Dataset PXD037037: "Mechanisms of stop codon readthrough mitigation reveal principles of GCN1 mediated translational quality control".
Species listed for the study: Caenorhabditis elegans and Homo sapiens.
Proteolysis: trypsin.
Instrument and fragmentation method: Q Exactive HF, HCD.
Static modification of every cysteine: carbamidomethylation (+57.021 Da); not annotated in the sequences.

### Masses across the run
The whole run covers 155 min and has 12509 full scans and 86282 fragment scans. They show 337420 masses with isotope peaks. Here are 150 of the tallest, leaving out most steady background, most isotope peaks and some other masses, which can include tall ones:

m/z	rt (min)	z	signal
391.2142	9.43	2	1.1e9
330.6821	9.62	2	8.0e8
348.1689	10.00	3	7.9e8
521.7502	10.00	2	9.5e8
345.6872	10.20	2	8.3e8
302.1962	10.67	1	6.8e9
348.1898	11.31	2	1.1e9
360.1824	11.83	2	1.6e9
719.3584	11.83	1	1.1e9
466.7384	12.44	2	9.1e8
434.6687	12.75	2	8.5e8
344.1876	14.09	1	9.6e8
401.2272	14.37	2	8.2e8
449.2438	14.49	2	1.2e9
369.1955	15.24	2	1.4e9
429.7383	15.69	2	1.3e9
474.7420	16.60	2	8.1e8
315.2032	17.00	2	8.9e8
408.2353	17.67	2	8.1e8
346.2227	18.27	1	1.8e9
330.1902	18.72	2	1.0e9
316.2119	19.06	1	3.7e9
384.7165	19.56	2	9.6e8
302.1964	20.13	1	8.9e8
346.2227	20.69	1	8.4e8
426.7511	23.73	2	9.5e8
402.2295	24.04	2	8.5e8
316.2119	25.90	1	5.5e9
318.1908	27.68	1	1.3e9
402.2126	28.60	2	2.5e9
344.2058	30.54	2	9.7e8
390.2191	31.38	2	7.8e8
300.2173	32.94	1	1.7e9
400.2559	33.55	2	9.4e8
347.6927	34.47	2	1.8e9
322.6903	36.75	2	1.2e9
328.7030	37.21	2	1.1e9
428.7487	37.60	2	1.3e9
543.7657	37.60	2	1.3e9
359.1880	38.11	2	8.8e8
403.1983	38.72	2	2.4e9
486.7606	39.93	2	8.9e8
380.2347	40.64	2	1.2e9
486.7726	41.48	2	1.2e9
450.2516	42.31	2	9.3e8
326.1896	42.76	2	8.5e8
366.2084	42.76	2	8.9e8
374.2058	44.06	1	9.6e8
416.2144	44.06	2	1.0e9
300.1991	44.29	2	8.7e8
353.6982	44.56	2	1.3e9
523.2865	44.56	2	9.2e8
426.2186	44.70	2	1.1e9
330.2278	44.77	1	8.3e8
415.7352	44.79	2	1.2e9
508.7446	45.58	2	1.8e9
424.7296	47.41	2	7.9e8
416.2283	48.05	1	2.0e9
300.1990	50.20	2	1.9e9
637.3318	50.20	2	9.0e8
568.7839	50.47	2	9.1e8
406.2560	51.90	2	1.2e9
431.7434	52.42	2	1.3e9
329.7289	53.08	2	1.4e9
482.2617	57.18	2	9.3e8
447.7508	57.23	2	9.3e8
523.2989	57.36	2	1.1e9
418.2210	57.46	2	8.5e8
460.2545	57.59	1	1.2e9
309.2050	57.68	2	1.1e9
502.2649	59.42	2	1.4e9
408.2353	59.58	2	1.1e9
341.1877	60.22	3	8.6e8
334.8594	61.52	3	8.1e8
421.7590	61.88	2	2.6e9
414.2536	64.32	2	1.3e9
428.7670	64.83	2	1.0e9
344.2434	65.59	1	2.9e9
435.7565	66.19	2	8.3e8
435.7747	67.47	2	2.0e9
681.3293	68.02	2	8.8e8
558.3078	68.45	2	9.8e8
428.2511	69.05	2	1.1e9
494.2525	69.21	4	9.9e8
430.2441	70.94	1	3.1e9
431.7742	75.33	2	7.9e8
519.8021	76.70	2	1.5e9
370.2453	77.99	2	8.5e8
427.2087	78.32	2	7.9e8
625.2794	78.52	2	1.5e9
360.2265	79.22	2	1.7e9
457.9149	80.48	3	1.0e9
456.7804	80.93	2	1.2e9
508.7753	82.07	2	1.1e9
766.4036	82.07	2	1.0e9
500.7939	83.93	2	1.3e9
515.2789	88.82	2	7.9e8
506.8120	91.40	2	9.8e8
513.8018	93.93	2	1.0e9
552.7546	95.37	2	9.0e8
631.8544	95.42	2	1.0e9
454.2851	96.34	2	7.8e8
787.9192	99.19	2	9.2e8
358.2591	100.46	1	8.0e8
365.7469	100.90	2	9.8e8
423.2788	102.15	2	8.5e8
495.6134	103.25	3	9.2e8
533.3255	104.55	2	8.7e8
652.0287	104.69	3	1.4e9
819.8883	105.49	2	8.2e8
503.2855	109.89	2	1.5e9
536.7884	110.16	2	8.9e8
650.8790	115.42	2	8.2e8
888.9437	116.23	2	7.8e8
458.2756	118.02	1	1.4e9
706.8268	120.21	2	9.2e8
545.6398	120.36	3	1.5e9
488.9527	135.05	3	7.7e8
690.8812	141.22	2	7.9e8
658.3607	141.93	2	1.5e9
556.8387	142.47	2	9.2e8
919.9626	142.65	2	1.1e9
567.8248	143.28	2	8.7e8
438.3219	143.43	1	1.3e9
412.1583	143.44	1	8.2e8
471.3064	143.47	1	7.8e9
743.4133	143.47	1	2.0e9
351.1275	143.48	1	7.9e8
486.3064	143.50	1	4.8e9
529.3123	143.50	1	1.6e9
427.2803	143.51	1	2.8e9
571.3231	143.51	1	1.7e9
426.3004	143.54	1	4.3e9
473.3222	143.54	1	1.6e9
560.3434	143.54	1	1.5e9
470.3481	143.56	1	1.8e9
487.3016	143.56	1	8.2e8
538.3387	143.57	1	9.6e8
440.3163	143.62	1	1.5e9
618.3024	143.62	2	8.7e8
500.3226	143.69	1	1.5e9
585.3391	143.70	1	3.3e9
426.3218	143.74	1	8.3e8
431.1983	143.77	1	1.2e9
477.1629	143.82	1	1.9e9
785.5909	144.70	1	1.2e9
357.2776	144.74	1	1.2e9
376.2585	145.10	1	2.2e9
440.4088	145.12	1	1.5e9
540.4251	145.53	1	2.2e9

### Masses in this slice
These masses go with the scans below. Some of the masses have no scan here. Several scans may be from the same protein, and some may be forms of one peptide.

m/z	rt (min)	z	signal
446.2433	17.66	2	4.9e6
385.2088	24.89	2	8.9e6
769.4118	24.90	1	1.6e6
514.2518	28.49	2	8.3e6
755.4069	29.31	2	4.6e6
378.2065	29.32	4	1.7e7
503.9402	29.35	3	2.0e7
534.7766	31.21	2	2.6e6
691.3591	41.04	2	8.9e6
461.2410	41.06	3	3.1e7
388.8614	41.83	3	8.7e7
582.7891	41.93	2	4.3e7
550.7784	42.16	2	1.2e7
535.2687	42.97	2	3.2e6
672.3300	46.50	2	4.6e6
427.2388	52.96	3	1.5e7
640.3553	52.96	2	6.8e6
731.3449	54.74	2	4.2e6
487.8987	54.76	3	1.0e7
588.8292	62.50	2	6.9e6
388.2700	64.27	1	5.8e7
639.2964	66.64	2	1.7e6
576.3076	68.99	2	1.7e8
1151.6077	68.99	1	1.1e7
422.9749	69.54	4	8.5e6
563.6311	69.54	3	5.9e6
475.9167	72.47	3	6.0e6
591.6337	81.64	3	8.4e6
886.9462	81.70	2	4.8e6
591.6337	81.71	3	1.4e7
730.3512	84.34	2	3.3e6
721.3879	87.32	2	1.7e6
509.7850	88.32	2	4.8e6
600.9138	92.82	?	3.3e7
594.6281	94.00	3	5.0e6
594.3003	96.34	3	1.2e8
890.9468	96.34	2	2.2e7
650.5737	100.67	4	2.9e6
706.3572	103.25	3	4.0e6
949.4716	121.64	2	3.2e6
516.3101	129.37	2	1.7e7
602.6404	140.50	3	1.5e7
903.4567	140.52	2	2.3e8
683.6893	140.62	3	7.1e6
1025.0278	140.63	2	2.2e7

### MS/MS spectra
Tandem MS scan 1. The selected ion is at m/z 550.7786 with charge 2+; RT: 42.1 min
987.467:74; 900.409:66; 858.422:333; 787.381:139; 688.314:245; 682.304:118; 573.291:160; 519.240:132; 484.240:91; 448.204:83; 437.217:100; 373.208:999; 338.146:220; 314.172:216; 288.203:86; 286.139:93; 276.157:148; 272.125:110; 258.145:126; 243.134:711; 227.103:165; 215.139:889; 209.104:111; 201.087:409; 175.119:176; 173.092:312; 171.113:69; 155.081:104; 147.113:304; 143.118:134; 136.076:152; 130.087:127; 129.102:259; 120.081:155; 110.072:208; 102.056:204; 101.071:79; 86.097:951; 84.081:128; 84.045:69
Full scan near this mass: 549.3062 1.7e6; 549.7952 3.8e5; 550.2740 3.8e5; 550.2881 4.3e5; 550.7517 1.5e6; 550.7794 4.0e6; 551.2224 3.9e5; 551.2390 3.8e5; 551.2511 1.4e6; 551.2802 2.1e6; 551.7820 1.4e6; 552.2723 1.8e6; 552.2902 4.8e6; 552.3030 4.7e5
Fragment annotation:
m/z 147.113: y1
m/z 276.157: y2
m/z 373.208: y3
m/z 573.291: y5
m/z 688.314: y6
m/z 787.381: y7
m/z 858.422: y8
m/z 987.467: y9
m/z 243.134: b2
m/z 314.172: b3
m/z 129.102: y1-18
m/z 130.087: y1-17
m/z 258.145: y2-18
m/z 484.240: y4-18
m/z 215.139: a2
m/z 143.118: AV-28 internal
m/z 171.113: AV internal
m/z 173.092: EA-28 internal
m/z 201.087: EA internal
m/z 227.103: EP internal
m/z 286.139: AVD internal
m/z 84.045: E-18 immonium
m/z 84.081: K-17 immonium
m/z 86.097: L/I immonium
m/z 102.056: E immonium
Candidate: LEAVDAEPEK
Confidence: very strong
Protein: Kettin homolog (ketn-1, V6CLP5)

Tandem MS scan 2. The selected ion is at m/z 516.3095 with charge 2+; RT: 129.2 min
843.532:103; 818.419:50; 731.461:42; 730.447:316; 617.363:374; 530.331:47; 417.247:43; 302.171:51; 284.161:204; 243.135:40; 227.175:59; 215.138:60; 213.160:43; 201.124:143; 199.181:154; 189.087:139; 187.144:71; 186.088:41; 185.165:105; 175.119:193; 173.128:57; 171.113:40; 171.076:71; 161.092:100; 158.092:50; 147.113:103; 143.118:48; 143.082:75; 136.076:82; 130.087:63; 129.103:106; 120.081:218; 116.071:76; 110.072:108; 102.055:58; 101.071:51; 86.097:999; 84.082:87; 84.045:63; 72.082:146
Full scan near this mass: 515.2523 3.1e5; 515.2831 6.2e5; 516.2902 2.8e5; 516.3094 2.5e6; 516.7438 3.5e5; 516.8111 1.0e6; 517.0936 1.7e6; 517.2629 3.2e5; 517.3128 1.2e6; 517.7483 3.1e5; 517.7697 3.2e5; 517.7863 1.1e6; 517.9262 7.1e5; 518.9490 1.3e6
Fragment annotation:
m/z 175.119: y1
m/z 417.247: y3
m/z 530.331: y4
m/z 617.363: y5
m/z 730.447: y6
m/z 843.532: y7
m/z 189.087: b2
m/z 302.171: b3
m/z 158.092: y1-17
m/z 171.076: b2-18
m/z 284.161: b3-18
m/z 161.092: a2
m/z 173.128: IS-28 internal
m/z 187.144: TI-28 internal
m/z 199.181: II-28 internal
m/z 201.124: IS internal
m/z 215.138: TI internal
m/z 227.175: II internal
m/z 243.135: LE internal
m/z 84.045: E-18 immonium
m/z 86.097: L/I immonium
m/z 102.055: E immonium
Candidate: STIISLLER
Confidence: very strong
Protein: p-GlycoProtein related (pgp-6, Q22656)

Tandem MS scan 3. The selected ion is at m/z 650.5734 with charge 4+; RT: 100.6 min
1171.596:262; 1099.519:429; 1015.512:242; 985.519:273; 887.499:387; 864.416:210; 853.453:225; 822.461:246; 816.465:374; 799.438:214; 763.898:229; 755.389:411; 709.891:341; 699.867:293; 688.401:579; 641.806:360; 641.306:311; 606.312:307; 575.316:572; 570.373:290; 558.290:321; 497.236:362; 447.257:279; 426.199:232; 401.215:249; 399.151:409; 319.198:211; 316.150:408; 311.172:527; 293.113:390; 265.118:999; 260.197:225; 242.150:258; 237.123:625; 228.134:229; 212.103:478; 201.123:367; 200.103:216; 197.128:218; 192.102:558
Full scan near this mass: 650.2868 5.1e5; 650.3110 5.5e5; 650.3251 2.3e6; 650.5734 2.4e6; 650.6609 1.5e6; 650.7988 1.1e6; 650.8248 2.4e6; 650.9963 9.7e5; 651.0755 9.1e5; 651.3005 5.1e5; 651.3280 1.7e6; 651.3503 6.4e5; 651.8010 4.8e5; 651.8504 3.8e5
Fragment annotation:
m/z 260.197: y2
m/z 570.373: y5
m/z 822.461: y7
m/z 985.519: y8
m/z 1171.596: y9
m/z 699.867: y11^2+
m/z 763.898: y12^2+
m/z 293.113: b2
m/z 755.389: y12-17^2+
m/z 265.118: a2
m/z 311.172: PVN internal
m/z 426.199: PVND internal
Candidate: YEPVNDNQLQVQWYHDGRPLK
Confidence: strong
Protein: Kettin homolog (ketn-1, V6CLP5)

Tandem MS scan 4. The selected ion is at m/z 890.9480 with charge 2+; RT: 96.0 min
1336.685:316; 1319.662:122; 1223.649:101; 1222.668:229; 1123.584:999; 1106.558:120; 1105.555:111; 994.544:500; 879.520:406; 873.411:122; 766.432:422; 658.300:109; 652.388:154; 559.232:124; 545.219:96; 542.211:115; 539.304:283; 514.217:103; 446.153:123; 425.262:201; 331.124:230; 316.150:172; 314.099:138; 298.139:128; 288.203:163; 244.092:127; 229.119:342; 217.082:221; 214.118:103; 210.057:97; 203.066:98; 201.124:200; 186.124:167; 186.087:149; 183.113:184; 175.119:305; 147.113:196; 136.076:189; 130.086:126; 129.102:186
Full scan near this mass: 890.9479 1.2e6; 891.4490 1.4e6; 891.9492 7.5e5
Fragment annotation:
m/z 175.119: y1
m/z 288.203: y2
m/z 425.262: y3
m/z 539.304: y4
m/z 652.388: y5
m/z 766.432: y6
m/z 879.520: y7
m/z 994.544: y8
m/z 1123.584: y9
m/z 1222.668: y10
m/z 1336.685: y11
m/z 229.119: b2
m/z 316.150: b3
m/z 559.232: b5
m/z 658.300: b6
m/z 1106.558: y9-17
m/z 1319.662: y11-17
m/z 298.139: b3-18
m/z 542.211: b5-17
m/z 201.124: a2
m/z 186.124: NV-28 internal
m/z 203.066: DS internal
m/z 214.118: NV internal
m/z 217.082: SE internal
m/z 244.092: EN internal
m/z 331.124: SEN internal
m/z 446.153: DSEN internal
Candidate: IDSENVEDINLNHLR
Confidence: very strong
Protein: p-GlycoProtein related (pgp-6, Q22656)

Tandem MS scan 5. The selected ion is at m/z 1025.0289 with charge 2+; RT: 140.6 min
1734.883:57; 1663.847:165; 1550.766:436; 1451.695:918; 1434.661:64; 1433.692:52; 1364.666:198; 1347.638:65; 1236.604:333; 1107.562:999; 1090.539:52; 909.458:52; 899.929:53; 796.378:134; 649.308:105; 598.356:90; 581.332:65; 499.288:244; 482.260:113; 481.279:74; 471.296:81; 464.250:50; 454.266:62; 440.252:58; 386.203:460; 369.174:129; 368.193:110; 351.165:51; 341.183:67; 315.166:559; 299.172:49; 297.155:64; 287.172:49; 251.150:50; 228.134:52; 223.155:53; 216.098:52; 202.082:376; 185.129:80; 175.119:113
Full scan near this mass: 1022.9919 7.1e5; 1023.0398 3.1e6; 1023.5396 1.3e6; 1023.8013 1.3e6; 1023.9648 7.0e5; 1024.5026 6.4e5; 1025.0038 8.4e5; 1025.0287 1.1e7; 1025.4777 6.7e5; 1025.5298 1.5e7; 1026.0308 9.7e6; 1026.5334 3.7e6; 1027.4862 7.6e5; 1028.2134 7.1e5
Fragment annotation:
m/z 175.119: y1
m/z 649.308: y5
m/z 796.378: y6
m/z 909.458: y7
m/z 1107.562: y9
m/z 1236.604: y10
m/z 1364.666: y11
m/z 1451.695: y12
m/z 1550.766: y13
m/z 1663.847: y14
m/z 1734.883: y15
m/z 202.082: b2
m/z 315.166: b3
m/z 386.203: b4
m/z 499.288: b5
m/z 598.356: b6
m/z 1090.539: y9-17
m/z 1347.638: y11-17
m/z 1433.692: y12-18
m/z 1434.661: y12-17
m/z 297.155: b3-18
m/z 368.193: b4-18
m/z 369.174: b4-17
m/z 481.279: b5-18
m/z 482.260: b5-17
m/z 581.332: b6-17
m/z 287.172: a3
m/z 471.296: a5
m/z 185.129: LA internal
m/z 216.098: SQ internal
m/z 228.134: NL internal
m/z 299.172: NLA internal
Candidate: SNLALVSQEPTLFNCSIR
Confidence: very strong
Protein: p-GlycoProtein related (pgp-6, Q22656)

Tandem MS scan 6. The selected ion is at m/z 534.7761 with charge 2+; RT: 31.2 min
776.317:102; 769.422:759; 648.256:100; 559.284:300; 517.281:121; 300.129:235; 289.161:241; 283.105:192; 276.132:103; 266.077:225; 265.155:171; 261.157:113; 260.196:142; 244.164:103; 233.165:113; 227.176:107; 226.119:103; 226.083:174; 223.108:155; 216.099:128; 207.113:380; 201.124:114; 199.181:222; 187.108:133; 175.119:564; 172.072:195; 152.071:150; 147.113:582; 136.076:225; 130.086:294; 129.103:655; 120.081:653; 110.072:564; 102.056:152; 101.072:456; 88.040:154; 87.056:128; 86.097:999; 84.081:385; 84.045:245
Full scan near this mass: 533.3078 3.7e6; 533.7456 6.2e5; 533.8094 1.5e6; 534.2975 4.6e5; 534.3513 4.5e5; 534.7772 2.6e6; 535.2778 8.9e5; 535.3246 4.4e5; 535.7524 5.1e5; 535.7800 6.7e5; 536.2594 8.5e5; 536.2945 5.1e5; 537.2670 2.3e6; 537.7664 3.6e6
Fragment annotation:
m/z 175.119: y1
m/z 559.284: y5
m/z 769.422: y7
m/z 172.072: b2
m/z 300.129: b3
m/z 283.105: b3-17
m/z 87.056: a1
m/z 84.045: E-18 immonium
m/z 86.097: L/I immonium
m/z 101.072: Q immonium
m/z 102.056: E immonium
Candidate: NGQPLPEASR
Confidence: strong
Protein: Kettin homolog (ketn-1, V6CLP5)

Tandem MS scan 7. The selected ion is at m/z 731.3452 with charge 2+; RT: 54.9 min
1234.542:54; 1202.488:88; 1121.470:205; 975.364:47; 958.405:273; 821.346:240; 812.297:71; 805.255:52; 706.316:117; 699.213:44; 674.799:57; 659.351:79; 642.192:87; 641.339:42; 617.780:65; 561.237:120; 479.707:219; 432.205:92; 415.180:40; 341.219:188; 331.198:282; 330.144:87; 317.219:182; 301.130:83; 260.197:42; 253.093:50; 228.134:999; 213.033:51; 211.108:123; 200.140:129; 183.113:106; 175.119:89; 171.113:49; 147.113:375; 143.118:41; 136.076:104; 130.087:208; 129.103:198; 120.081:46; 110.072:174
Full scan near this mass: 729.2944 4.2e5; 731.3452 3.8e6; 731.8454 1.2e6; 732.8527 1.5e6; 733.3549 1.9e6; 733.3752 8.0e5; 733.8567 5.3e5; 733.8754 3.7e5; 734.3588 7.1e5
Fragment annotation:
m/z 147.113: y1
m/z 260.197: y2
m/z 317.219: y3
m/z 706.316: y6
m/z 821.346: y7
m/z 958.405: y8
m/z 479.707: y8^2+
m/z 1121.470: y9
m/z 561.237: y9^2+
m/z 1234.542: y10
m/z 617.780: y10^2+
m/z 674.799: y11^2+
m/z 228.134: b2
m/z 341.219: b3
m/z 641.339: b5
m/z 1202.488: b10
m/z 129.103: y1-18
m/z 130.087: y1-17
m/z 211.108: b2-17
m/z 200.140: a2
m/z 143.118: GI-28 internal
m/z 171.113: GI internal
m/z 253.093: HD internal
m/z 301.130: YH internal
m/z 110.072: H immonium
m/z 136.076: Y immonium
Candidate: LNIYHDCNDGIK
Confidence: very strong
Protein: Transthyretin-like family protein (ttr-6, O17345)

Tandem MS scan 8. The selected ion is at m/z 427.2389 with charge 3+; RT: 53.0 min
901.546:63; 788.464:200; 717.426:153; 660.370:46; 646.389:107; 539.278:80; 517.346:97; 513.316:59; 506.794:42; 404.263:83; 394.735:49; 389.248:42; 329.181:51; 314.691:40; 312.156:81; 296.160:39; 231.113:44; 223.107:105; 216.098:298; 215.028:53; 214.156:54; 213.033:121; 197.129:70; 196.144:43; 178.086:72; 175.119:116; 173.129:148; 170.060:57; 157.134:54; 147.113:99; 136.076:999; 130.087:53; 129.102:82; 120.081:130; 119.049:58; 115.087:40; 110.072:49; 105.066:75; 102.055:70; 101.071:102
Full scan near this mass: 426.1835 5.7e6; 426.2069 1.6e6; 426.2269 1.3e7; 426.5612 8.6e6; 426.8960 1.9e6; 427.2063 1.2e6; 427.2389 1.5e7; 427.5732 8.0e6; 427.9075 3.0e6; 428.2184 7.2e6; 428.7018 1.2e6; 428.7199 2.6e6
Fragment annotation:
m/z 147.113: y1
m/z 404.263: y3
m/z 517.346: y4
m/z 646.389: y5
m/z 717.426: y6
m/z 788.464: y7
m/z 394.735: y7^2+
m/z 901.546: y8
m/z 129.102: y1-18
m/z 130.087: y1-17
m/z 314.691: y5-18^2+
m/z 506.794: y9-17^2+
m/z 223.107: a2
m/z 216.098: SQ internal
m/z 329.181: SQI internal
m/z 101.071: Q immonium
m/z 102.055: E immonium
m/z 136.076: Y immonium
Candidate: YSQIAAEITRK
Confidence: very strong
Protein: ATP synthase subunit epsilon, mitochondrial (hpo-18, O16298)

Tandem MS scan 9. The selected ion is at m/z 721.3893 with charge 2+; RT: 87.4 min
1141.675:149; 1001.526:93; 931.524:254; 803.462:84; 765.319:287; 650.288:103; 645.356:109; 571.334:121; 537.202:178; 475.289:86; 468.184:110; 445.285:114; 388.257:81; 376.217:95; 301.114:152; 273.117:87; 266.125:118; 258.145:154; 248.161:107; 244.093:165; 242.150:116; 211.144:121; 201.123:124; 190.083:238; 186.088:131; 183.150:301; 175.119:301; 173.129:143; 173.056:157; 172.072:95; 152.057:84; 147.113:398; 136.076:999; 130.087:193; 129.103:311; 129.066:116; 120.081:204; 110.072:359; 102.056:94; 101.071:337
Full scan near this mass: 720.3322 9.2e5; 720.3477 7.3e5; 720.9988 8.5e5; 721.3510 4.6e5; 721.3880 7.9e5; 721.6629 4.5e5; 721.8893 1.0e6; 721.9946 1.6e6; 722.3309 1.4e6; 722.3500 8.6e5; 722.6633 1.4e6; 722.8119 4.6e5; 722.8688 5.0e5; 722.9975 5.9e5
Fragment annotation:
m/z 147.113: y1
m/z 248.161: y2
m/z 376.217: y3
m/z 475.289: y4
m/z 803.462: y7
m/z 931.524: y9
m/z 571.334: y11^2+
m/z 173.056: b2
m/z 301.114: b3
m/z 129.103: y1-18
m/z 130.087: y1-17
m/z 273.117: a3
m/z 242.150: LGA internal
m/z 101.071: Q immonium
Candidate: N[+0.9840]GQPLGASQLVQTK
Confidence: strong
Protein: Kettin homolog (ketn-1, V6CLP5)

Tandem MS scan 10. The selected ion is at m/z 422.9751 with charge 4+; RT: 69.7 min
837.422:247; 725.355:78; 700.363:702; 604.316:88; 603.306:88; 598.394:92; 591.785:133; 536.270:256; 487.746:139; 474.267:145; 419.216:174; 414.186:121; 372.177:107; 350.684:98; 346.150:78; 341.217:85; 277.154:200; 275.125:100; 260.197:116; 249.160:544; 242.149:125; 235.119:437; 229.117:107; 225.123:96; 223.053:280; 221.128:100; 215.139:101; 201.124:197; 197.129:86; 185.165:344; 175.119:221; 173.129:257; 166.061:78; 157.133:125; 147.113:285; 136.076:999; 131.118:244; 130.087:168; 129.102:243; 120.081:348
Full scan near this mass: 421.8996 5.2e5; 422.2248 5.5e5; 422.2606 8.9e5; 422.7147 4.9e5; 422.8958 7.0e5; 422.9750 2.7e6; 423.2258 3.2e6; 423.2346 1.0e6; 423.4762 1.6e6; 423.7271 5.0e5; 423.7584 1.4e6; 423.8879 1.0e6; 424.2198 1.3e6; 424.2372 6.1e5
Fragment annotation:
m/z 175.119: y1
m/z 474.267: y4
m/z 603.306: y5
m/z 700.363: y6
m/z 350.684: y6^2+
m/z 837.422: y7
m/z 419.216: y7^2+
m/z 487.746: y8^2+
m/z 536.270: y9^2+
m/z 591.785: y10-18^2+
m/z 185.165: a2
m/z 235.119: PH internal
m/z 249.160: LY-28 internal
m/z 275.125: HH internal
m/z 277.154: LY internal
m/z 372.177: PHH internal
m/z 136.076: Y immonium
Candidate: VLYLEPHHPEGLER
Confidence: very strong
Protein: Kettin homolog (ketn-1, V6CLP5)

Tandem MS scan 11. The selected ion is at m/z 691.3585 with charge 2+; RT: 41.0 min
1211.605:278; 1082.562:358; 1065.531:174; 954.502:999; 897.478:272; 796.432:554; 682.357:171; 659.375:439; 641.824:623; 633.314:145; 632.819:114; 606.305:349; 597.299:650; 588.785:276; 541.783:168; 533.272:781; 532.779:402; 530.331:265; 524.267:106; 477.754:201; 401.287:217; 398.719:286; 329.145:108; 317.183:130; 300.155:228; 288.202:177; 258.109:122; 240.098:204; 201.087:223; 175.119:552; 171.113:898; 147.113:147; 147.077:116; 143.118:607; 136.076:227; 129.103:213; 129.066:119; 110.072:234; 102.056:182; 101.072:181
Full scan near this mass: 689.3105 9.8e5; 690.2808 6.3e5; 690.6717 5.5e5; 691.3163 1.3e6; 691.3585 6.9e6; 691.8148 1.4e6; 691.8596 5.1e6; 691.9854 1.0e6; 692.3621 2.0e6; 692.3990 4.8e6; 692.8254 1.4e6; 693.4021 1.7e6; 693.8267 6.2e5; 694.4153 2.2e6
Fragment annotation:
m/z 175.119: y1
m/z 288.202: y2
m/z 401.287: y3
m/z 530.331: y4
m/z 659.375: y5
m/z 796.432: y6
m/z 398.719: y6^2+
m/z 897.478: y7
m/z 954.502: y8
m/z 477.754: y8^2+
m/z 1082.562: y9
m/z 541.783: y9^2+
m/z 1211.605: y10
m/z 606.305: y10^2+
m/z 641.824: y11^2+
m/z 171.113: b2
m/z 300.155: b3
m/z 1065.531: y9-17
m/z 532.779: y9-18^2+
m/z 533.272: y9-17^2+
m/z 597.299: y10-18^2+
m/z 632.819: y11-18^2+
m/z 633.314: y11-17^2+
m/z 143.118: a2
m/z 682.357: precursor-18^2+
m/z 201.087: AE internal
m/z 240.098: EQ-18 internal
m/z 258.109: EQ internal
m/z 329.145: AEQ internal
m/z 101.072: Q immonium
m/z 102.056: E immonium
m/z 110.072: H immonium
Candidate: VAEQGTHEELLR
Confidence: very strong
Protein: p-GlycoProtein related (pgp-6, Q22656)

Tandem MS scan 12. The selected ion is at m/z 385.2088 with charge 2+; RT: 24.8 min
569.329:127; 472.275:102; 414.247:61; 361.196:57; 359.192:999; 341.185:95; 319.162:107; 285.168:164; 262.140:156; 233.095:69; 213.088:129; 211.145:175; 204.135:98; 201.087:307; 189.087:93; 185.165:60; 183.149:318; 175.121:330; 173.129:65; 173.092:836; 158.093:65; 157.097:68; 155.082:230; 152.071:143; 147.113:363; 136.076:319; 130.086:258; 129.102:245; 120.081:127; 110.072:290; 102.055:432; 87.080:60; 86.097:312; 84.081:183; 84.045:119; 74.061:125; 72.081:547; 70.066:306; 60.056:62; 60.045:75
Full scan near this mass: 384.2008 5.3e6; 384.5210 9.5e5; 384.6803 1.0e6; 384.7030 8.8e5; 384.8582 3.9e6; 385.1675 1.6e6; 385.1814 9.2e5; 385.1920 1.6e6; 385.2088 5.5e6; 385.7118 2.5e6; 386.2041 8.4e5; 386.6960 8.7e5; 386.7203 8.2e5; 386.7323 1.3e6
Fragment annotation:
m/z 147.113: y1
m/z 262.140: y2
m/z 359.192: y3
m/z 472.275: y4
m/z 569.329: y5
m/z 285.168: y5^2+
m/z 201.087: b2
m/z 129.102: y1-18
m/z 130.086: y1-17
m/z 341.185: y3-18
m/z 173.092: a2
m/z 183.149: PL-28 internal
m/z 211.145: PL internal
m/z 213.088: PD internal
m/z 70.066: P immonium
m/z 84.045: E-18 immonium
m/z 84.081: K-17 immonium
m/z 86.097: L/I immonium
m/z 102.055: E immonium
Candidate: AEPLPDK
Confidence: strong
Protein: Kettin homolog (ketn-1, V6CLP5)

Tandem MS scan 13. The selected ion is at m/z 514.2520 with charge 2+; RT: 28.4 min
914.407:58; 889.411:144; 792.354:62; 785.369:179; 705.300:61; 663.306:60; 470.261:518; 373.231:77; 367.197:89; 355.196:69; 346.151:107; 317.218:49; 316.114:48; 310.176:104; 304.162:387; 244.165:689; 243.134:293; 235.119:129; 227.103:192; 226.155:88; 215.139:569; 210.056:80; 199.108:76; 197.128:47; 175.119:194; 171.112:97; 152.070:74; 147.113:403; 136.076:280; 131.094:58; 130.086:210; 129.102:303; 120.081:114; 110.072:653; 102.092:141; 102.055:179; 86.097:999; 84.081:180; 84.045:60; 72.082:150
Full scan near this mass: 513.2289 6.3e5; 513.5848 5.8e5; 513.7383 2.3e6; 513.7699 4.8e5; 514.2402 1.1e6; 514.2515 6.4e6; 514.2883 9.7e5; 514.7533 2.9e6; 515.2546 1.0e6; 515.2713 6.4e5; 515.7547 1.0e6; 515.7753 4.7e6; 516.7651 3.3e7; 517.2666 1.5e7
Fragment annotation:
m/z 147.113: y1
m/z 244.165: y2
m/z 470.261: y4
m/z 785.369: y7
m/z 914.407: y8
m/z 243.134: b2
m/z 129.102: y1-18
m/z 130.086: y1-17
m/z 226.155: y2-18
m/z 355.196: y3-18
m/z 215.139: a2
m/z 199.108: PE-28 internal
m/z 227.103: PE internal
m/z 316.114: EAD internal
m/z 84.045: E-18 immonium
m/z 84.081: K-17 immonium
m/z 86.097: L/I immonium
m/z 102.055: E immonium
Candidate: LEEADPEPK
Confidence: very strong
Protein: Kettin homolog (ketn-1, V6CLP5)

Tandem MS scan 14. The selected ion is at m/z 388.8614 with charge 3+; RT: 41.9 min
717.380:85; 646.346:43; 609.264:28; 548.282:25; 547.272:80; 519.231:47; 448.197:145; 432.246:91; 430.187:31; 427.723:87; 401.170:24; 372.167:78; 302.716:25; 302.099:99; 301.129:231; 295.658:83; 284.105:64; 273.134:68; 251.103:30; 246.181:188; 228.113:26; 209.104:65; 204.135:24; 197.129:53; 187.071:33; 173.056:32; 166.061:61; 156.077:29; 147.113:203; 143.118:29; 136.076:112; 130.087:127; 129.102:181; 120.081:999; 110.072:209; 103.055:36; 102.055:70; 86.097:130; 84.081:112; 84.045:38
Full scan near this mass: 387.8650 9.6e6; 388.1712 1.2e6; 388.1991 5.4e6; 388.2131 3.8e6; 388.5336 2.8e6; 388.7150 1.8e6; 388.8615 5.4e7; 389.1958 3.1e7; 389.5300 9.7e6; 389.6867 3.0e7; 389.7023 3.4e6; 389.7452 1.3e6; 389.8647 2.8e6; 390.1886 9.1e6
Fragment annotation:
m/z 147.113: y1
m/z 246.181: y2
m/z 432.246: y4
m/z 547.272: y5
m/z 646.346: y6
m/z 717.380: y7
m/z 427.723: y8^2+
m/z 448.197: b3
m/z 519.231: b4
m/z 129.102: y1-18
m/z 130.087: y1-17
m/z 430.187: b3-18
m/z 173.056: DG internal
m/z 187.071: GE internal
m/z 209.104: HA internal
m/z 273.134: YH-28 internal
m/z 301.129: YH internal
m/z 302.099: DGE internal
m/z 372.167: YHA internal
m/z 84.045: E-18 immonium
m/z 84.081: K-17 immonium
m/z 102.055: E immonium
m/z 110.072: H immonium
m/z 120.081: F immonium
m/z 136.076: Y immonium
Candidate: FYHAVDGEVK
Confidence: very strong
Protein: p-GlycoProtein related (pgp-6, Q22656)

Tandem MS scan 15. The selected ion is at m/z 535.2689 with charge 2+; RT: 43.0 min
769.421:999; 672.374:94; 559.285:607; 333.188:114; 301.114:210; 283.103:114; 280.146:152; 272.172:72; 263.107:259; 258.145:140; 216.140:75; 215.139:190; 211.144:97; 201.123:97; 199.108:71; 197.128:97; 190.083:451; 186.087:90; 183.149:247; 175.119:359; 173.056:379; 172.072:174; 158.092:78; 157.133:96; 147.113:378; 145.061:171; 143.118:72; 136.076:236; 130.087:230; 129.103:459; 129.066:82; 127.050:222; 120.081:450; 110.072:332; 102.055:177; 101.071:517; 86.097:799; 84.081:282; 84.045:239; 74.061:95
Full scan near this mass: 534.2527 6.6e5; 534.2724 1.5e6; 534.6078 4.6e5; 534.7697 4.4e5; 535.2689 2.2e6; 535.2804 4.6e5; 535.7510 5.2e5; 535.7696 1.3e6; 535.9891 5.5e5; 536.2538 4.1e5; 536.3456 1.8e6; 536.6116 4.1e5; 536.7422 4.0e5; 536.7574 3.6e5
Relative to scan 6, this peptide measures about 0.99 Da heavier. Recurring here: scan 6's y1, y5 and y7. Moved by the same mass: scan 6's b2 to 173.056, b3 to 301.114.
Fragment annotation:
m/z 175.119: y1
m/z 333.188: y3
m/z 559.285: y5
m/z 280.146: y5^2+
m/z 672.374: y6
m/z 769.421: y7
m/z 173.056: b2
m/z 301.114: b3
m/z 158.092: y1-17
m/z 283.103: b3-18
m/z 145.061: a2
m/z 183.149: PL-28 internal
m/z 186.087: GQ internal
m/z 211.144: PL internal
m/z 84.045: E-18 immonium
m/z 86.097: L/I immonium
m/z 101.071: Q immonium
m/z 102.055: E immonium
Candidate: N[+0.9840]GQPLPEASR
Confidence: strong
Protein: Kettin homolog (ketn-1, V6CLP5)

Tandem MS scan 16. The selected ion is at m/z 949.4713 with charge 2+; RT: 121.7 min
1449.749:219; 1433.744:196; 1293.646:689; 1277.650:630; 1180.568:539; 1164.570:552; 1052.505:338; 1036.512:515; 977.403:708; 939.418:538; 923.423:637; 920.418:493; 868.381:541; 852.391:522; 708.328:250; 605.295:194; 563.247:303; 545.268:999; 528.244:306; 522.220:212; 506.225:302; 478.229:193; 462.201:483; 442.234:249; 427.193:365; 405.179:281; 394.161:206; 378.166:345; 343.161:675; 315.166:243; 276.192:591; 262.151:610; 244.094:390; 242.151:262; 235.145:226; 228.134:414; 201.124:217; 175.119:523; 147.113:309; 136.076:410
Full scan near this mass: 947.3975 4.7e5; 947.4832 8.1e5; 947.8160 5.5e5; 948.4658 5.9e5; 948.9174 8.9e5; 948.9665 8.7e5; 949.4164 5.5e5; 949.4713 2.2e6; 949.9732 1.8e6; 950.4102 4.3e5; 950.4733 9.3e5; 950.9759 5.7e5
Fragment annotation: -
Candidate: no confident match

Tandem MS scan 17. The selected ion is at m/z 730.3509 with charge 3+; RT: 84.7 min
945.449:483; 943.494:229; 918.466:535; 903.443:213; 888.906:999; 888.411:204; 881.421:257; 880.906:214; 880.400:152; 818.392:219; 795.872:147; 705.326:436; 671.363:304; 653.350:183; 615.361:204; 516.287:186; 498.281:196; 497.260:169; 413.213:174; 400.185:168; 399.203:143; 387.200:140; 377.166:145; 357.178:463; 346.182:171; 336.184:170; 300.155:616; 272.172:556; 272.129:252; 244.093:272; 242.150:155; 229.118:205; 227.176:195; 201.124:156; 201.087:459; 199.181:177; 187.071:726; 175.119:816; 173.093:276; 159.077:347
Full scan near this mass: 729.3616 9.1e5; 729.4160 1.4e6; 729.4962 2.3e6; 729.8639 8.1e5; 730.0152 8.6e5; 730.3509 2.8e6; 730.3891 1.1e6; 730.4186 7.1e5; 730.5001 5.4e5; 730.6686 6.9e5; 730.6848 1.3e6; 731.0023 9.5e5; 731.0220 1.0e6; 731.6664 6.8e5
Fragment annotation:
m/z 175.119: y1
m/z 387.200: y3
m/z 671.363: y5
m/z 336.184: y5^2+
m/z 795.872: y12^2+
m/z 888.906: y14^2+
m/z 945.449: y15^2+
m/z 187.071: b2
m/z 300.155: b3
m/z 653.350: y5-18
m/z 880.400: y14-17^2+
m/z 159.077: a2
m/z 199.181: II-28 internal
m/z 227.176: II internal
m/z 244.093: EN internal
m/z 400.185: GENV internal
m/z 880.906: y14-17^2+ 13C
Candidate: GEIIGENVQFH[+15.9949]YDQRPDR
Confidence: very weak
Protein: p-GlycoProtein related (pgp-6, Q22656), if the peptide is right

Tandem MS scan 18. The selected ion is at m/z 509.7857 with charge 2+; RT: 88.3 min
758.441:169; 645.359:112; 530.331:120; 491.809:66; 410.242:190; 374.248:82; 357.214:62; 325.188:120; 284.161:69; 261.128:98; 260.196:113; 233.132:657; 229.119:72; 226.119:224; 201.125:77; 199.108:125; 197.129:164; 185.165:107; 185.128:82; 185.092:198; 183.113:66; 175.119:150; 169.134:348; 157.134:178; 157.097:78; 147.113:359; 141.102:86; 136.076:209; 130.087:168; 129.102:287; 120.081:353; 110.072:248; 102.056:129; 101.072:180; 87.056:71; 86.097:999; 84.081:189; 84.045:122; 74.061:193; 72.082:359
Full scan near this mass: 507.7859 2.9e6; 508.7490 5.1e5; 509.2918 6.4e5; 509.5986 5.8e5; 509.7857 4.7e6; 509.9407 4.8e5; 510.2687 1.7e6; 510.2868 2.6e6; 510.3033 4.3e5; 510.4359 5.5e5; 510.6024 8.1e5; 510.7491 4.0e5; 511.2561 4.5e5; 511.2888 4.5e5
Fragment annotation:
m/z 147.113: y1
m/z 260.196: y2
m/z 530.331: y5
m/z 645.359: y6
m/z 758.441: y7
m/z 261.128: b2
m/z 129.102: y1-18
m/z 130.087: y1-17
m/z 357.214: y3-17
m/z 197.129: b2-64
m/z 233.132: a2
m/z 157.097: GV internal
m/z 201.125: LN[+0.9840]-28 internal
m/z 229.119: LN[+0.9840] internal
m/z 72.082: V immonium
m/z 84.081: K-17 immonium
m/z 86.097: L/I immonium
m/z 87.056: N immonium
Candidate: M[+15.9949]ILN[+0.9840]GVNLK
Confidence: very strong
Protein: p-GlycoProtein related (pgp-6, Q22656)

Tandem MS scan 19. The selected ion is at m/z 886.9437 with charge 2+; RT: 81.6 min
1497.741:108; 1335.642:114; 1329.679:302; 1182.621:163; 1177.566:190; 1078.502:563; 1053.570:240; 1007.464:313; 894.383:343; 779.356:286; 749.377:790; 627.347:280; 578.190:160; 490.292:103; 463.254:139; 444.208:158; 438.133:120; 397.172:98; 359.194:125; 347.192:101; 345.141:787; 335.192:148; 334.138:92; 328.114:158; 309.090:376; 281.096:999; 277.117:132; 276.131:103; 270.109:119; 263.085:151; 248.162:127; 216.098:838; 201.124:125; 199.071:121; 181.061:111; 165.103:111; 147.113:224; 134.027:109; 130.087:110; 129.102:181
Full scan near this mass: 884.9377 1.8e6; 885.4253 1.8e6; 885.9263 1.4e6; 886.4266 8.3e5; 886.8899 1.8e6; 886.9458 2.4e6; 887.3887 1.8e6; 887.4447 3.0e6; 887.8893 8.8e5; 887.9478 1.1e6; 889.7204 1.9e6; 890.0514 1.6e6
Fragment annotation:
m/z 147.113: y1
m/z 248.162: y2
m/z 490.292: y4
m/z 627.347: y5
m/z 1053.570: y9
m/z 1182.621: y10
m/z 1329.679: y11
m/z 216.098: b2
m/z 345.141: b3
m/z 444.208: b4
m/z 129.102: y1-18
m/z 130.087: y1-17
m/z 359.194: y3-18
m/z 199.071: b2-17
m/z 328.114: b3-17
m/z 334.138: FEG internal
Candidate: SQEVFEGQQIHLETK
Confidence: very strong
Protein: Kettin homolog (ketn-1, V6CLP5)

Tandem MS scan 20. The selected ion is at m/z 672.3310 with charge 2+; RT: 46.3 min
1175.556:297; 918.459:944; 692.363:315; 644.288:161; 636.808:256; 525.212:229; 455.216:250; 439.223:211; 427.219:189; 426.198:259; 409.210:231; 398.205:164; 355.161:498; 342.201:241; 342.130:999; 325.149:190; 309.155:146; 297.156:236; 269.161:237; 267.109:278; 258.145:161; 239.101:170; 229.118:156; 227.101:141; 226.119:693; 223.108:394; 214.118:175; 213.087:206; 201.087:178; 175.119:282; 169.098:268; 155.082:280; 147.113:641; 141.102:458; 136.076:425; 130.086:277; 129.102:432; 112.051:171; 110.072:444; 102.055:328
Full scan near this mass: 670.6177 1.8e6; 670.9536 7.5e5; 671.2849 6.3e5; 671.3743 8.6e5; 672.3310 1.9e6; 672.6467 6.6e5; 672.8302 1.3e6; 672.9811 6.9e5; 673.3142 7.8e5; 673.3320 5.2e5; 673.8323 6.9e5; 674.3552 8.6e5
Fragment annotation:
m/z 147.113: y1
m/z 439.223: y3
m/z 692.363: y6
m/z 918.459: y8
m/z 1175.556: y11
m/z 636.808: y12^2+
m/z 169.098: b2
m/z 226.119: b3
m/z 297.156: b4
m/z 426.198: b5
m/z 129.102: y1-18
m/z 130.086: y1-17
m/z 258.145: y2-18
m/z 141.102: a2
m/z 269.161: a4
m/z 398.205: a5
m/z 155.082: PG internal
m/z 201.087: AE internal
m/z 227.101: EP internal
m/z 355.161: PGAE internal
m/z 102.055: E immonium
m/z 136.076: Y immonium
Candidate: APGAEPEGPVYEK
Confidence: very strong
Protein: Kettin homolog (ketn-1, V6CLP5)

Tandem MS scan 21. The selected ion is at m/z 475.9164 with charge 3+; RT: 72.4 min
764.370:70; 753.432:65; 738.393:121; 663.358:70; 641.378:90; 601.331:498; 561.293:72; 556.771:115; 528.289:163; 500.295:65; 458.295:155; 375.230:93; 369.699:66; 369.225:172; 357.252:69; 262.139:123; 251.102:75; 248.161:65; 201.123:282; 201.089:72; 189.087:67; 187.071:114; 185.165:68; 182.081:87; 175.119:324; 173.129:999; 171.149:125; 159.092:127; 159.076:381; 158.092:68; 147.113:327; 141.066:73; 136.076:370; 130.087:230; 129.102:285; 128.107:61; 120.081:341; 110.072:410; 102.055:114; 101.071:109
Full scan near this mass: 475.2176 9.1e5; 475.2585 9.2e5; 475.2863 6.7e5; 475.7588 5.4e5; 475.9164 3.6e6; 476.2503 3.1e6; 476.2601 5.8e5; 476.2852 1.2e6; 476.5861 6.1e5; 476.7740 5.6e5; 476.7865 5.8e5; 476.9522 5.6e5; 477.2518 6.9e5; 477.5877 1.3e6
Fragment annotation:
m/z 175.119: y1
m/z 601.331: y5
m/z 738.393: y6
m/z 369.699: y6^2+
m/z 556.771: y10^2+
m/z 201.123: b2
m/z 158.092: y1-17
m/z 173.129: a2
m/z 102.055: E immonium
m/z 110.072: H immonium
Candidate: SILSDTAHPESLR
Confidence: very strong
Protein: Kettin homolog (ketn-1, V6CLP5)

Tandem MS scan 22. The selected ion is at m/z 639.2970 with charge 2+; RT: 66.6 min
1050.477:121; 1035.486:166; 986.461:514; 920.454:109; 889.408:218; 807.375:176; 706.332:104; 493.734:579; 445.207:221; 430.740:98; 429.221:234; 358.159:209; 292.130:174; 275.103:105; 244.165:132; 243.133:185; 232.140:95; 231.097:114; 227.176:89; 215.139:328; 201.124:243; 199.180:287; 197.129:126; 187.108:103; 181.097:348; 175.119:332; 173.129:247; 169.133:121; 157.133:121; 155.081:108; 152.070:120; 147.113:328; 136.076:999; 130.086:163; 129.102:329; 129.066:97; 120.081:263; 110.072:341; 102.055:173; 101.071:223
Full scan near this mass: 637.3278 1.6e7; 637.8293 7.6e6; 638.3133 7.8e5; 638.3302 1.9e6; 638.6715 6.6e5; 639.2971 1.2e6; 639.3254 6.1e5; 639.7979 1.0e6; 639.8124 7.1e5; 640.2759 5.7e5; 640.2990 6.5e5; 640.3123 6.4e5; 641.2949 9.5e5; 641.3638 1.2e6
Fragment annotation:
m/z 175.119: y1
m/z 889.408: y7
m/z 445.207: y7^2+
m/z 986.461: y8
m/z 493.734: y8^2+
m/z 292.130: b2
m/z 275.103: b2-17
m/z 358.159: VEE internal
m/z 101.071: Q immonium
m/z 102.055: E immonium
m/z 136.076: Y immonium
Candidate: YQPPVEEMER
Confidence: strong
Protein: Kettin homolog (ketn-1, V6CLP5)

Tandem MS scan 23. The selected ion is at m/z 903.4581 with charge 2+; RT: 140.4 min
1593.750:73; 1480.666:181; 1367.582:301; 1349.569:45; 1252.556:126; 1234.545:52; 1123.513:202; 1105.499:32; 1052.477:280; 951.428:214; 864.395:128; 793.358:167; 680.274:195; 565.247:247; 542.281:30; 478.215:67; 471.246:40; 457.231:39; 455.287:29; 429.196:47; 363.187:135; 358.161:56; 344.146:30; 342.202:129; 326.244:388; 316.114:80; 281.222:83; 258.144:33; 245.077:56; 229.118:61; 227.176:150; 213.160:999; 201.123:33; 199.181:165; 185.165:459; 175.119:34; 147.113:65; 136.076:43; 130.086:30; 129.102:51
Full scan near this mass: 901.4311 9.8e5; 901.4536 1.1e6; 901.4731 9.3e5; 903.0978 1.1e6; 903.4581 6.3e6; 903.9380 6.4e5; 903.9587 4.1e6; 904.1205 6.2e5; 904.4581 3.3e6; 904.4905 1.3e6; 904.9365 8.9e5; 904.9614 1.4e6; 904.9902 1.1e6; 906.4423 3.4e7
Fragment annotation:
m/z 147.113: y1
m/z 363.187: y3
m/z 478.215: y4
m/z 565.247: y5
m/z 680.274: y6
m/z 793.358: y7
m/z 864.395: y8
m/z 951.428: y9
m/z 1052.477: y10
m/z 1123.513: y11
m/z 1252.556: y12
m/z 1367.582: y13
m/z 1480.666: y14
m/z 1593.750: y15
m/z 213.160: b2
m/z 326.244: b3
m/z 129.102: y1-18
m/z 130.086: y1-17
m/z 258.144: y2-18
m/z 1105.499: y11-18
m/z 1234.545: y12-18
m/z 1349.569: y13-18
m/z 185.165: a2
m/z 199.181: LL-28 internal
m/z 201.123: LD-28 internal
m/z 227.176: LL internal
m/z 229.118: LD internal
m/z 245.077: DE internal
m/z 316.114: DEA internal
m/z 342.202: LLD internal
m/z 358.161: LDE internal
m/z 429.196: LDEA internal
m/z 455.287: LLLD internal
m/z 471.246: LLDE internal
Candidate: VLLLDEATSALDSDSEK
Confidence: very strong
Protein: p-GlycoProtein related (pgp-6, Q22656)

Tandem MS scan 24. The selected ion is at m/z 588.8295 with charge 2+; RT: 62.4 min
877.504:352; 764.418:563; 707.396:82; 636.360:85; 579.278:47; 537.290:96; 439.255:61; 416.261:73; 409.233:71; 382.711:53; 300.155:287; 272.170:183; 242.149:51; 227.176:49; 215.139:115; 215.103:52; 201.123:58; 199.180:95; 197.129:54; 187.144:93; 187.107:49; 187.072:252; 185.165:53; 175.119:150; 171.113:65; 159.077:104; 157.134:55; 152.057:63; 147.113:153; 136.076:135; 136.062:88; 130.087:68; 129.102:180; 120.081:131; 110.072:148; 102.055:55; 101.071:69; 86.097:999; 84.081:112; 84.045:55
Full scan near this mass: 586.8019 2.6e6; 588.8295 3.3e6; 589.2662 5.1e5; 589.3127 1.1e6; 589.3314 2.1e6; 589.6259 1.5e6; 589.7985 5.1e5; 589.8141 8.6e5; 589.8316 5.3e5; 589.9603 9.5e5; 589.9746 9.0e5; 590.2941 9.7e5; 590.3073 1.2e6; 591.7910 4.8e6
Fragment annotation:
m/z 175.119: y1
m/z 272.170: y2
m/z 409.233: y3
m/z 537.290: y4
m/z 636.360: y5
m/z 707.396: y6
m/z 764.418: y7
m/z 382.711: y7^2+
m/z 877.504: y8
m/z 439.255: y8^2+
m/z 187.072: b2
m/z 300.155: b3
m/z 159.077: a2
m/z 171.113: LG internal
m/z 199.180: IL-28 internal
m/z 227.176: IL internal
m/z 242.149: LGA internal
m/z 84.045: Q-17 immonium
m/z 86.097: L/I immonium
m/z 101.071: Q immonium
m/z 110.072: H immonium
Candidate: DAILGAVQHPR
Confidence: very strong
Protein: Kettin homolog (ketn-1, V6CLP5)

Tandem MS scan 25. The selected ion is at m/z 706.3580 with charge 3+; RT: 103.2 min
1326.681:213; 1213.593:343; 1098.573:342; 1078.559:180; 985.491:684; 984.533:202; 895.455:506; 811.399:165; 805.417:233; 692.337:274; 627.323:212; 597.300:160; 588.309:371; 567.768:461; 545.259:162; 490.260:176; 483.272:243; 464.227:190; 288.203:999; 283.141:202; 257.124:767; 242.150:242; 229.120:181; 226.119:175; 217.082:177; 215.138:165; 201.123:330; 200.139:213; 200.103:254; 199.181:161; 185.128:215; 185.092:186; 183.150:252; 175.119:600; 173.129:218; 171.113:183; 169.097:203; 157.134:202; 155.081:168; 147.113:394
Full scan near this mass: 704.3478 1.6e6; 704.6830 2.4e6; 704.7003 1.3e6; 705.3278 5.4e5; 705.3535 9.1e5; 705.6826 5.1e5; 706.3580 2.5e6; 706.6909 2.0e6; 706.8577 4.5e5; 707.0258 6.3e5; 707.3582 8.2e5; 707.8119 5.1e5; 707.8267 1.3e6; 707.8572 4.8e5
Fragment annotation:
m/z 175.119: y1
m/z 288.203: y2
m/z 490.260: y4
m/z 627.323: y5
m/z 985.491: y8
m/z 1098.573: y9
m/z 1213.593: y10
m/z 1326.681: y11
m/z 811.399: y14^2+
m/z 895.455: y16^2+
m/z 257.124: b3
m/z 169.097: AP internal
m/z 200.103: AQ internal
m/z 201.123: LD-28 internal
m/z 226.119: PAG internal
m/z 229.120: LD internal
m/z 464.227: PAGTH internal
Candidate: GAQAPAGTHLDLPNFHSDLR
Confidence: very strong
Protein: Kettin homolog (ketn-1, V6CLP5)

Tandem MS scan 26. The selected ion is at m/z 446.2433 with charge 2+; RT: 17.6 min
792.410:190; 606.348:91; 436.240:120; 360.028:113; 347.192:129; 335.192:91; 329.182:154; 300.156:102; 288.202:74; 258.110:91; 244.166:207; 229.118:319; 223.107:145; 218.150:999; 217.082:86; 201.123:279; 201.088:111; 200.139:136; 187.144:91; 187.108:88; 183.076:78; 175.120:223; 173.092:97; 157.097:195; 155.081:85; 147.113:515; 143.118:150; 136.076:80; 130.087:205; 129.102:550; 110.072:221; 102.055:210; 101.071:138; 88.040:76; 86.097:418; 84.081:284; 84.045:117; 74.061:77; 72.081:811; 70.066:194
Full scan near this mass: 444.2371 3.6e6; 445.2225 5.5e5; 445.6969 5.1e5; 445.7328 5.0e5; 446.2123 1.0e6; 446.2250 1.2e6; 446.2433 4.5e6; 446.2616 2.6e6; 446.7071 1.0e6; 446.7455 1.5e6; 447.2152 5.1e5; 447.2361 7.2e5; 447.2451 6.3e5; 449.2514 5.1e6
Fragment annotation:
m/z 147.113: y1
m/z 335.192: y3
m/z 436.240: y4
m/z 606.348: y6
m/z 792.410: y8
m/z 157.097: b2
m/z 130.087: y1-17
m/z 129.102: a2
m/z 258.110: GEA internal
m/z 300.156: EAV internal
m/z 72.081: V immonium
m/z 74.061: T immonium
m/z 84.045: E-18 immonium
m/z 84.081: K-17 immonium
m/z 102.055: E immonium
Candidate: VGEAVTSTK
Confidence: very strong
Protein: Kettin homolog (ketn-1, V6CLP5)

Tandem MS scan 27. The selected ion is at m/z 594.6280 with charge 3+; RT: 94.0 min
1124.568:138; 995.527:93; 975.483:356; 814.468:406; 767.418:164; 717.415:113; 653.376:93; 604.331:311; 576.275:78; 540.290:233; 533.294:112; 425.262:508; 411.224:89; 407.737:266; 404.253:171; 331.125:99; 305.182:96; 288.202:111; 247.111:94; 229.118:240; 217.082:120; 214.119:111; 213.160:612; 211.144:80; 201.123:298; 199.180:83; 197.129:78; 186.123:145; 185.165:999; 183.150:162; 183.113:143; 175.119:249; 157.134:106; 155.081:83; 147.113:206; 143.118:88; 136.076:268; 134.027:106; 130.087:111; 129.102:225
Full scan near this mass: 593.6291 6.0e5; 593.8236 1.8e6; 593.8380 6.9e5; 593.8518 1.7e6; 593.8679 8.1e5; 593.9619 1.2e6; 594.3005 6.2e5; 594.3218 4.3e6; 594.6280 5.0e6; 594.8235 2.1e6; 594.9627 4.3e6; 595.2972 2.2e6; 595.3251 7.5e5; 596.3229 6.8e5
Relative to scan 4, this peptide measures about 0.98 Da heavier. Shared peaks include that scan's b2, y1, y2 and y3. Moved by the same mass: scan 4's y4 to 540.290, y5 to 653.376, y6 to 767.418, y8 to 995.527, y9 to 1124.568.
Fragment annotation:
m/z 175.119: y1
m/z 288.202: y2
m/z 425.262: y3
m/z 540.290: y4
m/z 653.376: y5
m/z 767.418: y6
m/z 995.527: y8
m/z 1124.568: y9
m/z 229.118: b2
m/z 201.123: a2
m/z 331.125: SEN internal
Candidate: IDSENVEDINLN[+0.9840]HLR
Confidence: very strong
Protein: p-GlycoProtein related (pgp-6, Q22656)

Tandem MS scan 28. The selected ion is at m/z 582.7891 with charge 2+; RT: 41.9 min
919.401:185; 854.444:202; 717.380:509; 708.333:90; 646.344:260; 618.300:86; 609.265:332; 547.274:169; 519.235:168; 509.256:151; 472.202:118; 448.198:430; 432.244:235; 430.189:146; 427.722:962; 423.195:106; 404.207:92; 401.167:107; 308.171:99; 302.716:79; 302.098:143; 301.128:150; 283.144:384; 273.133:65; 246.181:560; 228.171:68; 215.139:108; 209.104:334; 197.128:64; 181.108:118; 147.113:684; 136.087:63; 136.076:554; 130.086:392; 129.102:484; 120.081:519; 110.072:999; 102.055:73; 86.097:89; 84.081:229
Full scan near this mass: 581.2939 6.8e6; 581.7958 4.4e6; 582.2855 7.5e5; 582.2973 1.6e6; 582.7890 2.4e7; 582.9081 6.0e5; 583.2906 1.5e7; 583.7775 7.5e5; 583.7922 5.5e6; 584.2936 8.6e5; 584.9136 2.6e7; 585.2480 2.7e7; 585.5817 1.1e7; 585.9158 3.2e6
Same neutral mass as scan 14, at another charge and at about the same time. The peaks in common include scan 14's b4, y1, y2, y4, y5, y6, y7 and y8^2+.
Fragment annotation:
m/z 147.113: y1
m/z 246.181: y2
m/z 432.244: y4
m/z 547.274: y5
m/z 646.344: y6
m/z 717.380: y7
m/z 854.444: y8
m/z 427.722: y8^2+
m/z 509.256: y9^2+
m/z 448.198: b3
m/z 519.235: b4
m/z 618.300: b5
m/z 919.401: b8
m/z 129.102: y1-18
m/z 130.086: y1-17
m/z 228.171: y2-18
m/z 430.189: b3-18
m/z 283.144: a2
m/z 181.108: HA-28 internal
m/z 209.104: HA internal
m/z 273.133: YH-28 internal
m/z 301.128: YH internal
m/z 302.098: DGE internal
m/z 308.171: HAV internal
m/z 401.167: VDGE internal
m/z 423.195: HAVD internal
m/z 84.081: K-17 immonium
m/z 102.055: E immonium
m/z 110.072: H immonium
m/z 120.081: F immonium
m/z 136.076: Y immonium
Candidate: FYHAVDGEVK
Confidence: very strong
Protein: p-GlycoProtein related (pgp-6, Q22656)

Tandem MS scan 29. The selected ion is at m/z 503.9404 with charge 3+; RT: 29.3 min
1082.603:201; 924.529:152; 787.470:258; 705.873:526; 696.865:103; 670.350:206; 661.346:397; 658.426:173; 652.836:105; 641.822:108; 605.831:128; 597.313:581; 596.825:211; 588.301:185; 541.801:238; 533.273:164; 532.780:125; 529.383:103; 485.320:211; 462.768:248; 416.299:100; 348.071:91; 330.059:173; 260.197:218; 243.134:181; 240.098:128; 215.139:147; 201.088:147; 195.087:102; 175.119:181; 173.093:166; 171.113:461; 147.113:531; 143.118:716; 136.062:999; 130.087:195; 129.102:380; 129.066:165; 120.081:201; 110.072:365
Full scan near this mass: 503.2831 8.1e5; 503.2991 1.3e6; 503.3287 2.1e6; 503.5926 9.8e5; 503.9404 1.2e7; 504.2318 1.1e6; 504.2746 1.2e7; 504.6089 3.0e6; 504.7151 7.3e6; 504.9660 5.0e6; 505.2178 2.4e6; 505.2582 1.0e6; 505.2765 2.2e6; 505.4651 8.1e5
Relative to scan 11, the neutral mass is about 128.10 Da heavier. Recurring here: scan 11's b2. Shifted by that mass: that scan's y2 to 416.299 (y3 here), y3 to 529.383 (y4 here), y4 to 658.426 (y5 here), y5 to 787.470 (y6 here), y6 to 924.529 (y7 here).
Fragment annotation:
m/z 147.113: y1
m/z 416.299: y3
m/z 529.383: y4
m/z 658.426: y5
m/z 787.470: y6
m/z 924.529: y7
m/z 462.768: y7^2+
m/z 1082.603: y9
m/z 541.801: y9^2+
m/z 605.831: y10^2+
m/z 670.350: y11^2+
m/z 705.873: y12^2+
m/z 171.113: b2
m/z 129.102: y1-18
m/z 130.087: y1-17
m/z 596.825: y10-18^2+
m/z 597.313: y10-17^2+
m/z 661.346: y11-18^2+
m/z 696.865: y12-18^2+
m/z 143.118: a2
m/z 173.093: AE-28 internal
m/z 201.088: AE internal
m/z 215.139: EL-28 internal
m/z 243.134: EL internal
m/z 110.072: H immonium
Candidate: VAEQGTHEELLRK
Confidence: very strong
Protein: p-GlycoProtein related (pgp-6, Q22656)

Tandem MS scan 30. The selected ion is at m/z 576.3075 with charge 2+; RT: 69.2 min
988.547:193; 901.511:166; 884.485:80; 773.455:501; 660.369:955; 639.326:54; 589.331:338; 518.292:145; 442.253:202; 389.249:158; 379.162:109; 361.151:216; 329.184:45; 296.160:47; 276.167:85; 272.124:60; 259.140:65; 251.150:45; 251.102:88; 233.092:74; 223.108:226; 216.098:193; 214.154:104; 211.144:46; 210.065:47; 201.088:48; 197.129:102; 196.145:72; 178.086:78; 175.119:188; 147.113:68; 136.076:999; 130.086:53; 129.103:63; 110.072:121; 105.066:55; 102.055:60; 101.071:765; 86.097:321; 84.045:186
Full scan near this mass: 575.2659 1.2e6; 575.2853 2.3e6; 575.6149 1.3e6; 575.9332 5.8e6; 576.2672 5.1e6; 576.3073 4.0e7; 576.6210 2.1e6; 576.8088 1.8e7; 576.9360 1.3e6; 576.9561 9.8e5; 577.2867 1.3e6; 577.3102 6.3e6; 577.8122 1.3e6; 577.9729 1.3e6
Relative to scan 8, this peptide measures about 128.09 Da lighter. Shifted by that mass: that scan's y3 to 276.167 (y2 here), y4 to 389.249 (y3 here), y5 to 518.292 (y4 here), y6 to 589.331 (y5 here), y7 to 660.369 (y6 here).
Fragment annotation:
m/z 175.119: y1
m/z 276.167: y2
m/z 389.249: y3
m/z 518.292: y4
m/z 589.331: y5
m/z 660.369: y6
m/z 773.455: y7
m/z 901.511: y8
m/z 988.547: y9
m/z 251.102: b2
m/z 379.162: b3
m/z 259.140: y2-17
m/z 884.485: y8-17
m/z 442.253: y8-18^2+
m/z 233.092: b2-18
m/z 361.151: b3-18
m/z 223.108: a2
m/z 201.088: AE internal
m/z 216.098: SQ internal
m/z 272.124: AAE internal
m/z 329.184: SQI internal
m/z 84.045: E-18 immonium
m/z 86.097: L/I immonium
m/z 101.071: Q immonium
m/z 102.055: E immonium
m/z 136.076: Y immonium
Candidate: YSQIAAEITR
Confidence: very strong
Protein: ATP synthase subunit epsilon, mitochondrial (hpo-18, O16298)

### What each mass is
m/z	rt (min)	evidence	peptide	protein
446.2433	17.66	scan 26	VGEAVTSTK	ketn-1
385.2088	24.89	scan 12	AEPLPDK	ketn-1
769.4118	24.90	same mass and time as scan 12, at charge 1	AEPLPDK	ketn-1
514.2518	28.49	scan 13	LEEADPEPK	ketn-1
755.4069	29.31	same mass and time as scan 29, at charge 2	VAEQGTHEELLRK	pgp-6
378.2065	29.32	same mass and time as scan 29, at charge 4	VAEQGTHEELLRK	pgp-6
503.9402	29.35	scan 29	VAEQGTHEELLRK	pgp-6
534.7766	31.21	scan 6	NGQPLPEASR	ketn-1
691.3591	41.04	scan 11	VAEQGTHEELLR	pgp-6
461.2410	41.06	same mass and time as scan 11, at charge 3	VAEQGTHEELLR	pgp-6
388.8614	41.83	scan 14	FYHAVDGEVK	pgp-6
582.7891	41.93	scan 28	FYHAVDGEVK	pgp-6
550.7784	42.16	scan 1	LEAVDAEPEK	ketn-1
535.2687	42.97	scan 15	N[+0.9840]GQPLPEASR	ketn-1
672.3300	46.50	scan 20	APGAEPEGPVYEK	ketn-1
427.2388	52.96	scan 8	YSQIAAEITRK	hpo-18
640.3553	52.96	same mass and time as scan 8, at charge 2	YSQIAAEITRK	hpo-18
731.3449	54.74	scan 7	LNIYHDCNDGIK	ttr-6
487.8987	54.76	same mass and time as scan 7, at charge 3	LNIYHDCNDGIK	ttr-6
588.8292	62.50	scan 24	DAILGAVQHPR	ketn-1
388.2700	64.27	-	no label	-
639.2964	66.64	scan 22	YQPPVEEMER	ketn-1
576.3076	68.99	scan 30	YSQIAAEITR	hpo-18
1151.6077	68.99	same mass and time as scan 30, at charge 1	YSQIAAEITR	hpo-18
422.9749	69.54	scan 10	VLYLEPHHPEGLER	ketn-1
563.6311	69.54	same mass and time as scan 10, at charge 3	VLYLEPHHPEGLER	ketn-1
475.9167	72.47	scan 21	SILSDTAHPESLR	ketn-1
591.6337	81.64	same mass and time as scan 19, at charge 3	SQEVFEGQQIHLETK	ketn-1
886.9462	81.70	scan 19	SQEVFEGQQIHLETK	ketn-1
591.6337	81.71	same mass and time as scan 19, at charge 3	SQEVFEGQQIHLETK	ketn-1
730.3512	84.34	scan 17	GEIIGENVQFH[+15.9949]YDQRPDR (only a guess)	pgp-6, if the peptide is right
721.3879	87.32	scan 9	N[+0.9840]GQPLGASQLVQTK	ketn-1
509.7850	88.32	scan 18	M[+15.9949]ILN[+0.9840]GVNLK	pgp-6
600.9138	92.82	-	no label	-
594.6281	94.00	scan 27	IDSENVEDINLN[+0.9840]HLR	pgp-6
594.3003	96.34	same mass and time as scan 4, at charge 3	IDSENVEDINLNHLR	pgp-6
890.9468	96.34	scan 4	IDSENVEDINLNHLR	pgp-6
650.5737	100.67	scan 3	YEPVNDNQLQVQWYHDGRPLK	ketn-1
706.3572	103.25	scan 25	GAQAPAGTHLDLPNFHSDLR	ketn-1
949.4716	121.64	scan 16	no label	-
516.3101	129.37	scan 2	STIISLLER	pgp-6
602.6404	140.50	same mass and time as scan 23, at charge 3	VLLLDEATSALDSDSEK	pgp-6
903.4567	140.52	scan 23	VLLLDEATSALDSDSEK	pgp-6
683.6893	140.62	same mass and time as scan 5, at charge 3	SNLALVSQEPTLFNCSIR	pgp-6
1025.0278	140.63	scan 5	SNLALVSQEPTLFNCSIR	pgp-6

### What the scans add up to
- Scans 1, 3, 6, 9, 10, 12, 13, 15, 19, 20, 21, 22, 24, 25 and 26: 14 peptides of Kettin homolog (ketn-1, V6CLP5). These scans cover residues 1053-1087, 1425-1438, 1692-1702, 1849-1855, 1958-1970, 2165-2174, 2246-2255, 2641-2653, 2958-2971, 3171-3179, 3472-3492, 3529-3537 and 4300-4309 of its 4963 residues.
- Scans 2, 4, 5, 11, 14, 18, 23, 27, 28 and 29: 8 peptides of p-GlycoProtein related (pgp-6, Q22656). These scans cover residues 1032-1040, 1058-1109, 1176-1192 and 1231-1243 of its 1263 residues. Scan 17 may belong here too.
- Scans 8 and 30: 2 peptides of ATP synthase subunit epsilon, mitochondrial (hpo-18, O16298). These scans cover residues 14-24 of its 54 residues.